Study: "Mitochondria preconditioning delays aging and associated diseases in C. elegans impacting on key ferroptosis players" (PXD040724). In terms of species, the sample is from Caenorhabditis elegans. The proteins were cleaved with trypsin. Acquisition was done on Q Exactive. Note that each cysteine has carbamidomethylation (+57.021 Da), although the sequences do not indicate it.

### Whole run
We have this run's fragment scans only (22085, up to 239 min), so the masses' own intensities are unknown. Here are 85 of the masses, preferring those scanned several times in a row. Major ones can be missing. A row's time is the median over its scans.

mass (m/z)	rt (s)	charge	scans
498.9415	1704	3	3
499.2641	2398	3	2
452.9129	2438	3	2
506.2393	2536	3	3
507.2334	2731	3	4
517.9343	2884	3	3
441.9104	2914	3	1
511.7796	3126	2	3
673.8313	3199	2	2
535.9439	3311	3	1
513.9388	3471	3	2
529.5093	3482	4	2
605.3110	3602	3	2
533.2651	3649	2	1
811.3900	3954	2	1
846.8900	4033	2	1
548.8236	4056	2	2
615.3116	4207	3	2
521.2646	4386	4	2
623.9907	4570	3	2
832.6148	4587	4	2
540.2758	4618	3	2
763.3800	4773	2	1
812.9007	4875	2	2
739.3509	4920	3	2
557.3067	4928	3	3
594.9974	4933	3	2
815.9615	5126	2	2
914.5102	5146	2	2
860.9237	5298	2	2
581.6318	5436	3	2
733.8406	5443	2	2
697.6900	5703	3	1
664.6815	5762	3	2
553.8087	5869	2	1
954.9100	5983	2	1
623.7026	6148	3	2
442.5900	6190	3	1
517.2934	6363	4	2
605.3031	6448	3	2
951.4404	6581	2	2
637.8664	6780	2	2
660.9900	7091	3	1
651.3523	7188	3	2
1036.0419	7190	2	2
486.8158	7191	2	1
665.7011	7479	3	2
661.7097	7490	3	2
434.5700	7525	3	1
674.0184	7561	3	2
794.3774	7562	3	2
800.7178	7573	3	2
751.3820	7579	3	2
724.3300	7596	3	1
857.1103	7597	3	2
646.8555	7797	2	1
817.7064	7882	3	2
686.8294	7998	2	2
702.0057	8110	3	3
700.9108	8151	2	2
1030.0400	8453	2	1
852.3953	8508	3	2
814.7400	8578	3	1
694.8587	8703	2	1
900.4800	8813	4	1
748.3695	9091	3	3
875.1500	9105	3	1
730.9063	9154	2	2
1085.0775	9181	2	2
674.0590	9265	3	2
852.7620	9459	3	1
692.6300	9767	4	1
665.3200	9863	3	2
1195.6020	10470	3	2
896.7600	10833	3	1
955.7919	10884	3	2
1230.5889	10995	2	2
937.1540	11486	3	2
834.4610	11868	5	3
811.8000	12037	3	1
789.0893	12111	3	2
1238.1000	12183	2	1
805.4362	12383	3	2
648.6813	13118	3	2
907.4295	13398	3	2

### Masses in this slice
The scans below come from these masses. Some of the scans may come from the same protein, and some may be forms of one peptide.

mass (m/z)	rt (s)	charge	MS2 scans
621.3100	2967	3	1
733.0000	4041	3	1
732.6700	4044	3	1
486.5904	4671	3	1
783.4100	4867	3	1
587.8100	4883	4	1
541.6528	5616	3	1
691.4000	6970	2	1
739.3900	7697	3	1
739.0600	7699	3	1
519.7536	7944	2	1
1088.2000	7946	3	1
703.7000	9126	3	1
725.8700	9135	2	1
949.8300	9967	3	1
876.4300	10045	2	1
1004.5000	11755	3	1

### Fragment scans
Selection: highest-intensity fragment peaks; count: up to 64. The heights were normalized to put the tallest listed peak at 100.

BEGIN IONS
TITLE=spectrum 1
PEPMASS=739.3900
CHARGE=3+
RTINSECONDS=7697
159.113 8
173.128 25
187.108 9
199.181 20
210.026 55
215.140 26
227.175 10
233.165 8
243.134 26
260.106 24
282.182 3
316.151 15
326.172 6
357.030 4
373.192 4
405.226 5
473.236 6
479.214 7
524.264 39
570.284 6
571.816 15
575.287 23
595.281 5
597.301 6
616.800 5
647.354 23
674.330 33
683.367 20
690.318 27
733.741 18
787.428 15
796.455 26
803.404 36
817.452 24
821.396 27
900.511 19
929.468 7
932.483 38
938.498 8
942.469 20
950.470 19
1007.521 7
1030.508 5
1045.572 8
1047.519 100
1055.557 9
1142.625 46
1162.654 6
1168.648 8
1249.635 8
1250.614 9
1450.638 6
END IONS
Peak annotations: [(575.287, "y5"), (690.318, "y6 +D"), (803.404, "y7 +L"), (950.470, "y8 +F"), (1047.519, "y9 +P"), (524.264, "y9^2"), (260.106, "b2 +VC"), (373.192, "b3 +L"), (942.469, "b8"), (1055.557, "b9 +L"), (1168.648, "b10 +L"), (1030.508, "y9-NH3"), (473.236, "TKNE internal")]
Rank 1: VCLPTKNELLPFLDQNASR with an M+1 precursor (confidence 99%)

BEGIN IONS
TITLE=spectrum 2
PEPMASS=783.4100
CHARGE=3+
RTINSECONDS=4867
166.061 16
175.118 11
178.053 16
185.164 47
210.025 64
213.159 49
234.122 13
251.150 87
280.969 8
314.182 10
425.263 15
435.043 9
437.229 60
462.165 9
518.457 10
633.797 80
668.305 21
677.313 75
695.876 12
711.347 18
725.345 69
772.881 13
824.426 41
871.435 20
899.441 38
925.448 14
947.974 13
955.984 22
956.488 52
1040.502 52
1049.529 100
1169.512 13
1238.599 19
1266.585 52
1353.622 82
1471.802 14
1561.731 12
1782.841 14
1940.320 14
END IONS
Peak annotations: [(175.118, "y1 +R"), (425.263, "y3 +IH"), (711.347, "y6 +GND"), (824.426, "y7 +L"), (1238.599, "y11"), (899.441, "y16^2"), (955.984, "y17^2 +L"), (251.150, "b2 +IH"), (437.229, "b3 +W"), (1040.502, "y18-NH3^2"), (956.488, "y17^2+i")]
Rank 1: IHWLGPNYKEEGVLGNDIHR with an M+1 precursor (confidence 90%)

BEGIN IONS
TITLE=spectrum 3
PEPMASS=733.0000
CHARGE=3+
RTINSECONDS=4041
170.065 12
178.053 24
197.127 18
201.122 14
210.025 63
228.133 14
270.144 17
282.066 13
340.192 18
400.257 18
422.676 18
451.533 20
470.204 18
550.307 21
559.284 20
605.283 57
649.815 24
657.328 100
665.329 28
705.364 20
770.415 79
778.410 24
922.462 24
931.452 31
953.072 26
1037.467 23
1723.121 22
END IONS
Peak annotations: [(550.307, "y4"), (665.329, "y5 +D"), (778.410, "y6 +I"), (922.462, "y8 +GS"), (657.328, "b6"), (770.415, "b7 +I")]
Rank 1: NRGVTEICN(+0.98)DDGSIDQQFK (confidence 50%); NRGVTEICNDDGSIDQQFK with an M+1 precursor (confidence 40%)
Deamidation and a 13C precursor both add about 1 Da.

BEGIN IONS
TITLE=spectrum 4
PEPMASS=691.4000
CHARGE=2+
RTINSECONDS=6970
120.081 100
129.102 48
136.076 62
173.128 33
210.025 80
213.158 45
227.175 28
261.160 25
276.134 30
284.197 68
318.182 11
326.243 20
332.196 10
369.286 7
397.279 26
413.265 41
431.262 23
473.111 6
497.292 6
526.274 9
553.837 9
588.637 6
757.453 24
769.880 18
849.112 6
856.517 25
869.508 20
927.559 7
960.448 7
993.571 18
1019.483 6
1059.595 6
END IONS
Peak annotations: [(757.453, "y6"), (856.517, "y7 +V"), (993.571, "y8 +H"), (497.292, "y8^2"), (553.837, "y9^2 +L"), (276.134, "b2 +FQ"), (526.274, "b4 +LH"), (326.243, "VLL internal"), (120.081, "immonium F")]
Rank 1: FQLHVLLNELR (confidence 90%)

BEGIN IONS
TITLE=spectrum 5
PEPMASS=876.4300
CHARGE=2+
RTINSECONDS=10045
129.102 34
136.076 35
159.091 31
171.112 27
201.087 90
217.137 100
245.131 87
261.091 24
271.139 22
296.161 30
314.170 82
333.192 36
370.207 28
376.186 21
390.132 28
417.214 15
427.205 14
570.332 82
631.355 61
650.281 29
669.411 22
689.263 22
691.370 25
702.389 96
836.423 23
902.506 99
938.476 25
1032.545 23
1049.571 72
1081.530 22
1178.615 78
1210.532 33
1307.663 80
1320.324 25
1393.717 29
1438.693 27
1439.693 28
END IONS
Peak annotations: [(333.192, "y2 +WK"), (631.355, "y5 +AQV"), (702.389, "y6 +A"), (902.506, "y8 +SI"), (1049.571, "y9 +F"), (1178.615, "y10 +E"), (1307.663, "y11 +E"), (1438.693, "y12 +M"), (201.087, "b2 +EA"), (314.170, "b3 +L"), (129.102, "y1-H2O"), (1032.545, "y9-NH3"), (296.161, "b3-H2O"), (427.205, "b4-H2O"), (217.137, "LM-CO internal"), (245.131, "LM internal"), (261.091, "ME internal"), (271.139, "AAQ internal"), (370.207, "AAQV internal"), (390.132, "MEE internal"), (159.091, "immonium W"), (1439.693, "y12+i")]
Rank 1: EALMEEFSIAAQVWK (confidence 90%)

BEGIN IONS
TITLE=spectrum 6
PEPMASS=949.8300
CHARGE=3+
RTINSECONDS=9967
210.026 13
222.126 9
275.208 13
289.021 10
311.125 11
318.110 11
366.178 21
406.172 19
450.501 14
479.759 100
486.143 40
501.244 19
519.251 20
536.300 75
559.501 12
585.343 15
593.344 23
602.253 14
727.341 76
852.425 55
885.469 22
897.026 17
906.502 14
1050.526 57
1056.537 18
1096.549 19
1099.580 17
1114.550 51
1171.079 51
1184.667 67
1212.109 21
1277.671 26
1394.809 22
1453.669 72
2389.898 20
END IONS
Peak annotations: [(852.425, "y7"), (1453.669, "y13"), (727.341, "y13^2"), (366.178, "b3 +DLH"), (479.759, "b9^2"), (536.300, "b10^2 +L"), (1184.667, "b11 +L"), (1394.809, "b13 +PI"), (602.253, "PGENGF internal")]
Rank 1: DLHALALSHLLPIPGENGFPLNSMYK (confidence 90%)

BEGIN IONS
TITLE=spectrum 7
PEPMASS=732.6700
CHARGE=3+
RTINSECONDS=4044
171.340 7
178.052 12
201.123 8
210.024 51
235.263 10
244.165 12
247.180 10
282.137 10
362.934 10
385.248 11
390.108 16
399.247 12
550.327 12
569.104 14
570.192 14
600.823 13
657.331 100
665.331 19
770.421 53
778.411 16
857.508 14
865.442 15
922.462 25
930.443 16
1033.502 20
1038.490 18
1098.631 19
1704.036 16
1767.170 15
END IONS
Peak annotations: [(665.331, "y5"), (778.411, "y6 +I"), (865.442, "y7 +S"), (922.462, "y8 +G"), (657.331, "b6"), (770.421, "b7 +I"), (930.443, "b8 +C"), (201.123, "VT internal"), (390.108, "CND internal")]
Rank 1: NRGVTEICNDDGSIDQQFK (confidence 90%)

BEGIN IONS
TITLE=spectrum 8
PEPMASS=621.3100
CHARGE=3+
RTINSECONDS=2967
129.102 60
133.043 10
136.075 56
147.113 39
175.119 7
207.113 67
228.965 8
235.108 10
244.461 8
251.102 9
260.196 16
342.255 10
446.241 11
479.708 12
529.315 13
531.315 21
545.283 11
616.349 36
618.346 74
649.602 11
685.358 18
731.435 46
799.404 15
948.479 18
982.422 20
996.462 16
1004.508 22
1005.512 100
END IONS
Peak annotations: [(147.113, "y1 +K"), (260.196, "y2 +L"), (531.315, "y5 +PSS"), (618.346, "y6 +S"), (731.435, "y7 +L"), (446.241, "y8^2 +C"), (948.479, "y9 +G"), (685.358, "b6"), (799.404, "b7 +N"), (129.102, "y1-H2O"), (133.043, "immonium C(cam)")]
Rank 1: ARLESQNDGCLSPSSLK (confidence 99%)

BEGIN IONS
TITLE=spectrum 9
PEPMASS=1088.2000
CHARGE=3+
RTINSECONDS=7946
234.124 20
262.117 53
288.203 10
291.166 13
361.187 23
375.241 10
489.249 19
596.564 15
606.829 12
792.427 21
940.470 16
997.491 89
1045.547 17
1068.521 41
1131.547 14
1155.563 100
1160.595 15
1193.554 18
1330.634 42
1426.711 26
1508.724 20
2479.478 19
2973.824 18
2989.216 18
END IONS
Peak annotations: [(288.203, "y2 +LR"), (375.241, "y3 +S"), (940.470, "y8"), (997.491, "y9 +G"), (1068.521, "y10 +A"), (1155.563, "y11 +S"), (1426.711, "y14 +TGL"), (1330.634, "y25^2"), (262.117, "b2 +NF"), (361.187, "b3 +V"), (489.249, "b4 +Q"), (234.124, "a2")]
Rank 1: NFVQIFQADKPAQCSTTGLSAGSYSDLSLR with an M+1 precursor (confidence 85%)

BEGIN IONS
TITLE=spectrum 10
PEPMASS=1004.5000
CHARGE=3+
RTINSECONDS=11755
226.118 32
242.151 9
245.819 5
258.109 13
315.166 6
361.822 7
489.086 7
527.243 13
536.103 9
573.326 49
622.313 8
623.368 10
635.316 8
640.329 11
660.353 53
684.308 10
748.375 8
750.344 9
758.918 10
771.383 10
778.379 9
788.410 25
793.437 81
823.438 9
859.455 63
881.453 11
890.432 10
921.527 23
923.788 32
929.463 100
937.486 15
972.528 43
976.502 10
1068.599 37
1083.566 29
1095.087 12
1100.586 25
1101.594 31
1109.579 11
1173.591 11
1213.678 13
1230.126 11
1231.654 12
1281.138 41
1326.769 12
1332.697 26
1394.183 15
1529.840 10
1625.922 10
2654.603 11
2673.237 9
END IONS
Peak annotations: [(793.437, "y6"), (921.527, "y7 +K"), (1068.599, "y8 +F"), (1231.654, "y9 +Y"), (1332.697, "y10 +T"), (758.918, "y12^2 +AL"), (823.438, "y13^2 +E"), (937.486, "y15^2 +ID"), (1281.138, "y21^2"), (929.463, "y23^3 +PQ"), (226.118, "b3 +GPA"), (2673.237, "b24-NH3")]
Rank 1: GPAPQTN(+0.98)QDDIIDEALTYFKPNIFFR (confidence 35%); GPAPQTNQ(+0.98)DDIIDEALTYFKPNIFFR (confidence 30%); GPAPQTNQDDIIDEALTYFKPNIFFR with an M+1 precursor (confidence 20%)
Deamidation and a 13C precursor both add about 1 Da.

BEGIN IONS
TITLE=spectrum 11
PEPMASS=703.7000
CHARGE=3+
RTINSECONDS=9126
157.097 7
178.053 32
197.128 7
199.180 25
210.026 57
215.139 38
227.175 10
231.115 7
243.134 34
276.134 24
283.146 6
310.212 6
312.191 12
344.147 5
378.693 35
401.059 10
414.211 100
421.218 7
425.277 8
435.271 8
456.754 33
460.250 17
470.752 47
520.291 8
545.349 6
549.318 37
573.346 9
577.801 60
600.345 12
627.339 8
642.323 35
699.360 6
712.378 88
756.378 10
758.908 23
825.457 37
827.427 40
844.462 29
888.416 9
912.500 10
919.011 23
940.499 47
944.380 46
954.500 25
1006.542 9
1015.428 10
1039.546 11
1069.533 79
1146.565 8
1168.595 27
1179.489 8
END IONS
Peak annotations: [(435.271, "y3 +LFR"), (549.318, "y4 +N"), (712.378, "y5 +Y"), (825.457, "y6 +L"), (954.500, "y7 +E"), (1069.533, "y8 +D"), (1168.595, "y9 +V"), (627.339, "b5"), (756.378, "b6 +E"), (378.693, "b6^2"), (827.427, "b7 +A"), (414.211, "b7^2"), (940.499, "b8 +L"), (470.752, "b8^2"), (520.291, "b9^2 +V"), (577.801, "b10^2 +D"), (642.323, "b11^2 +E"), (912.500, "a8"), (215.139, "EL-CO internal"), (243.134, "EL internal"), (344.147, "VDE internal")]
Rank 1: VSFRHEALVDELYNLFR with an M+1 precursor (confidence 99%)

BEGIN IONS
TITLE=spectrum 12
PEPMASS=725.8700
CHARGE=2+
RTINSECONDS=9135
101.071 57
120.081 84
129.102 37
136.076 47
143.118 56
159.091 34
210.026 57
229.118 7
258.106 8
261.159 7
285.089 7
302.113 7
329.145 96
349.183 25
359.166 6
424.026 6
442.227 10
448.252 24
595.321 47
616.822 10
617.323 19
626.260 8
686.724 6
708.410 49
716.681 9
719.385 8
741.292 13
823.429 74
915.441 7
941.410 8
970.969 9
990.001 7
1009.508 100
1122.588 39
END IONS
Peak annotations: [(349.183, "y3 +SSR"), (448.252, "y4 +V"), (595.321, "y5 +F"), (708.410, "y6 +L"), (823.429, "y7 +D"), (1009.508, "y8 +W"), (1122.588, "y9 +L"), (329.145, "b3 +AEQ"), (442.227, "b4 +L"), (616.822, "y10-H2O^2"), (617.323, "y10-NH3^2"), (229.118, "DL internal"), (258.106, "EQ internal"), (261.159, "LF internal"), (302.113, "WD internal"), (101.071, "immonium Q"), (120.081, "immonium F"), (159.091, "immonium W")]
Rank 1: AEQLWDLFVSSR (confidence 99%)

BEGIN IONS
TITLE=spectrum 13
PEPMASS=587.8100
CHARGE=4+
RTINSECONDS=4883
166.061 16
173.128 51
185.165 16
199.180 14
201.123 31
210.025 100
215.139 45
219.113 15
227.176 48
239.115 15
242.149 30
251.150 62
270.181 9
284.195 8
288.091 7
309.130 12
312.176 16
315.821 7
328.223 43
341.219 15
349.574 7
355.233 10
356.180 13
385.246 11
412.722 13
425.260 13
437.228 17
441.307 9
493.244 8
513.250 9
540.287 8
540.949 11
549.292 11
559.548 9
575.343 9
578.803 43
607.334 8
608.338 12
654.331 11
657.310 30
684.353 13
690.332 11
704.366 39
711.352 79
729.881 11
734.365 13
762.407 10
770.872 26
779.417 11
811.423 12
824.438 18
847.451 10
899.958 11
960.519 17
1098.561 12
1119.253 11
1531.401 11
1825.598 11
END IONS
Peak annotations: [(312.176, "y2 +HR"), (425.260, "y3 +I"), (540.287, "y4 +D"), (654.331, "y5 +N"), (711.352, "y6 +G"), (356.180, "y6^2"), (824.438, "y7 +L"), (412.722, "y7^2"), (251.150, "b2 +IH"), (437.228, "b3 +W"), (607.334, "b5 +LG"), (270.181, "GVL internal"), (608.338, "b5+i")]
Rank 1: IHWLGPNYKEEGVLGNDIHR with an M+1 precursor (confidence 95%)

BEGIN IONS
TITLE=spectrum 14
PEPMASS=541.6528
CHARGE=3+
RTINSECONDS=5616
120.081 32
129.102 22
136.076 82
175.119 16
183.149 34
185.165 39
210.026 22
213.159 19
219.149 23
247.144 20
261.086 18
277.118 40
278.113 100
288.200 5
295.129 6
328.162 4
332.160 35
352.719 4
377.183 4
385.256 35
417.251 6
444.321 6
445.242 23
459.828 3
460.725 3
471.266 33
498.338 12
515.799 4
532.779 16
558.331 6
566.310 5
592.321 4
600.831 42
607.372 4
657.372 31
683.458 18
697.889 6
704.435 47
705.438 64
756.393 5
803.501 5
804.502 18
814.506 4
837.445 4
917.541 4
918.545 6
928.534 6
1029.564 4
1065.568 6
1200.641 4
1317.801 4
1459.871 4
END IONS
Peak annotations: [(175.119, "y1 +R"), (288.200, "y2 +I"), (385.256, "y3 +P"), (498.338, "y4 +L"), (683.458, "y6 +GK"), (814.506, "y7 +M"), (928.534, "y8 +N"), (1200.641, "y11 +GNT"), (600.831, "y11^2"), (657.372, "y12^2 +L"), (213.159, "b2 +VL"), (592.321, "y11-NH3^2"), (185.165, "a2")]
Rank 1: VLPLGNTNMGKLPIR (confidence 99%)

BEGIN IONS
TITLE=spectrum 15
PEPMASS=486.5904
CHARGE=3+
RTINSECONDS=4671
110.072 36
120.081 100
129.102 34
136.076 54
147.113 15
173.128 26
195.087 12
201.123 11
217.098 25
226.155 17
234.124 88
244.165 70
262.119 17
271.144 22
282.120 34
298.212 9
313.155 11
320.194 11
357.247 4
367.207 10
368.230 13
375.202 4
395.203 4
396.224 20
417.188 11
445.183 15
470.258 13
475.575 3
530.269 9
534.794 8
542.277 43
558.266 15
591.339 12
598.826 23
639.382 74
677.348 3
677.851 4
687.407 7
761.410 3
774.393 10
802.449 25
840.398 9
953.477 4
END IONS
Peak annotations: [(147.113, "y1 +K"), (244.165, "y2 +P"), (357.247, "y3 +L"), (639.382, "y6 +PAN"), (320.194, "y6^2"), (802.449, "y7 +Y"), (470.258, "y8^2 +H"), (542.277, "y10^2 +SG"), (598.826, "y11^2 +L"), (262.119, "b2 +NF"), (375.202, "b3 +L"), (129.102, "y1-H2O"), (226.155, "y2-H2O"), (234.124, "a2"), (173.128, "LS-CO internal"), (195.087, "GH internal"), (201.123, "LS internal"), (282.120, "SGH internal"), (395.203, "LSGH internal"), (396.224, "PANL internal"), (445.183, "SGHY internal"), (110.072, "immonium H"), (120.081, "immonium F"), (136.076, "immonium Y")]
Rank 1: NFLSGHYPANLPK (confidence 99%)

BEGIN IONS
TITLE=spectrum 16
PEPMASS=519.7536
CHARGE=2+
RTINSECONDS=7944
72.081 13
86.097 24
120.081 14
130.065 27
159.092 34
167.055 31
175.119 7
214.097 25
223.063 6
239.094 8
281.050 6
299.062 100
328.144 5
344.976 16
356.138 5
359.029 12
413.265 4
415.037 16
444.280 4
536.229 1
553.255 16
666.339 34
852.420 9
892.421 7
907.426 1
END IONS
Peak annotations: [(175.119, "y1 +R"), (553.255, "y4 +CFA"), (666.339, "y5 +L"), (852.420, "y6 +W"), (536.229, "y4-NH3"), (86.097, "immonium L/I"), (120.081, "immonium F"), (159.092, "immonium W")]
Rank 1: WWLCFAR (confidence 95%)

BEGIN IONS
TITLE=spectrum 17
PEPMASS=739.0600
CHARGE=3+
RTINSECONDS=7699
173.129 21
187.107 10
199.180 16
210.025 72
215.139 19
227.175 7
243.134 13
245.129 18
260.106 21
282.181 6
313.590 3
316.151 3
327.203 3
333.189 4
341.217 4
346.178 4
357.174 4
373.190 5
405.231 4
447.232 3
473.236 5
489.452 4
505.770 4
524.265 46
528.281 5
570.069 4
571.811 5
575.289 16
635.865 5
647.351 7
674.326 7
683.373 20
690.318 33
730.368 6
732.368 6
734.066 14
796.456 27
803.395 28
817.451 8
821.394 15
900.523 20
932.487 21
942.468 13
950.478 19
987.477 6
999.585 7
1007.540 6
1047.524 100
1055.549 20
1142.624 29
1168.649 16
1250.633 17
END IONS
Peak annotations: [(333.189, "y3 +ASR"), (447.232, "y4 +N"), (575.289, "y5 +Q"), (690.318, "y6 +D"), (803.395, "y7 +L"), (950.478, "y8 +F"), (1047.524, "y9 +P"), (524.265, "y9^2"), (260.106, "b2 +VC"), (373.190, "b3 +L"), (942.468, "b8"), (1055.549, "b9 +L"), (528.281, "b9^2"), (1168.649, "b10 +L"), (245.129, "y2-NH3"), (571.811, "y10-H2O^2"), (199.180, "LL-CO internal"), (215.139, "EL-CO internal"), (227.175, "LL internal"), (243.134, "EL internal"), (327.203, "PTK internal"), (357.174, "NEL internal"), (473.236, "TKNE internal"), (683.373, "PTKNEL internal")]
Rank 1: VCLPTKNELLPFLDQNASR (confidence 99%)

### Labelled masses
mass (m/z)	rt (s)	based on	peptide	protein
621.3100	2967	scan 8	ARLESQNDGCLSPSSLK	ampd-1
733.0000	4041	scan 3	NRGVTEICN(+0.98)DDGSIDQQFK (uncertain)	ampd-1
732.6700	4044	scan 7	NRGVTEICNDDGSIDQQFK	ampd-1
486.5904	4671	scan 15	NFLSGHYPANLPK	ampd-1
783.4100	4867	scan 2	IHWLGPNYKEEGVLGNDIHR with an M+1 precursor	ampd-1
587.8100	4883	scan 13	IHWLGPNYKEEGVLGNDIHR with an M+1 precursor	ampd-1
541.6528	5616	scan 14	VLPLGNTNMGKLPIR	arx-5
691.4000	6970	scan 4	FQLHVLLNELR	ampd-1
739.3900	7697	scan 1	VCLPTKNELLPFLDQNASR with an M+1 precursor	gmap-1
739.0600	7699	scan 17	VCLPTKNELLPFLDQNASR	gmap-1
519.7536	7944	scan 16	WWLCFAR	arx-5
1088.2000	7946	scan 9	NFVQIFQADKPAQCSTTGLSAGSYSDLSLR with an M+1 precursor	gmap-1
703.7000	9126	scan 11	VSFRHEALVDELYNLFR with an M+1 precursor	ampd-1
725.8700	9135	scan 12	AEQLWDLFVSSR	gmap-1
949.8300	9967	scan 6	DLHALALSHLLPIPGENGFPLNSMYK	arx-5
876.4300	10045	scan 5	EALMEEFSIAAQVWK	ampd-1
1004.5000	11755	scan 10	GPAPQTN(+0.98)QDDIIDEALTYFKPNIFFR (uncertain)	arx-5

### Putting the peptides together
- Scans 1, 9, 12 and 17: 3 peptides of GM2 Activator Protein family member (gmap-1, G5ECE7). These scans cover residues 136-196 of its 248 residues.
- Scans 2, 3, 4, 5, 7, 8, 11, 13 and 15: 7 peptides of AMP deaminase (ampd-1, A0A2C9C377). These scans cover residues 249-265, 345-357, 413-431, 471-481, 859-873, 898-917 and 925-941 of its 948 residues.
- Scans 6, 10, 14 and 16: 4 peptides of Probable actin-related protein 2/3 complex subunit 3 (arx-5, Q9XWV3). These scans cover residues 14-28, 33-58, 96-121 and 162-168 of its 183 residues.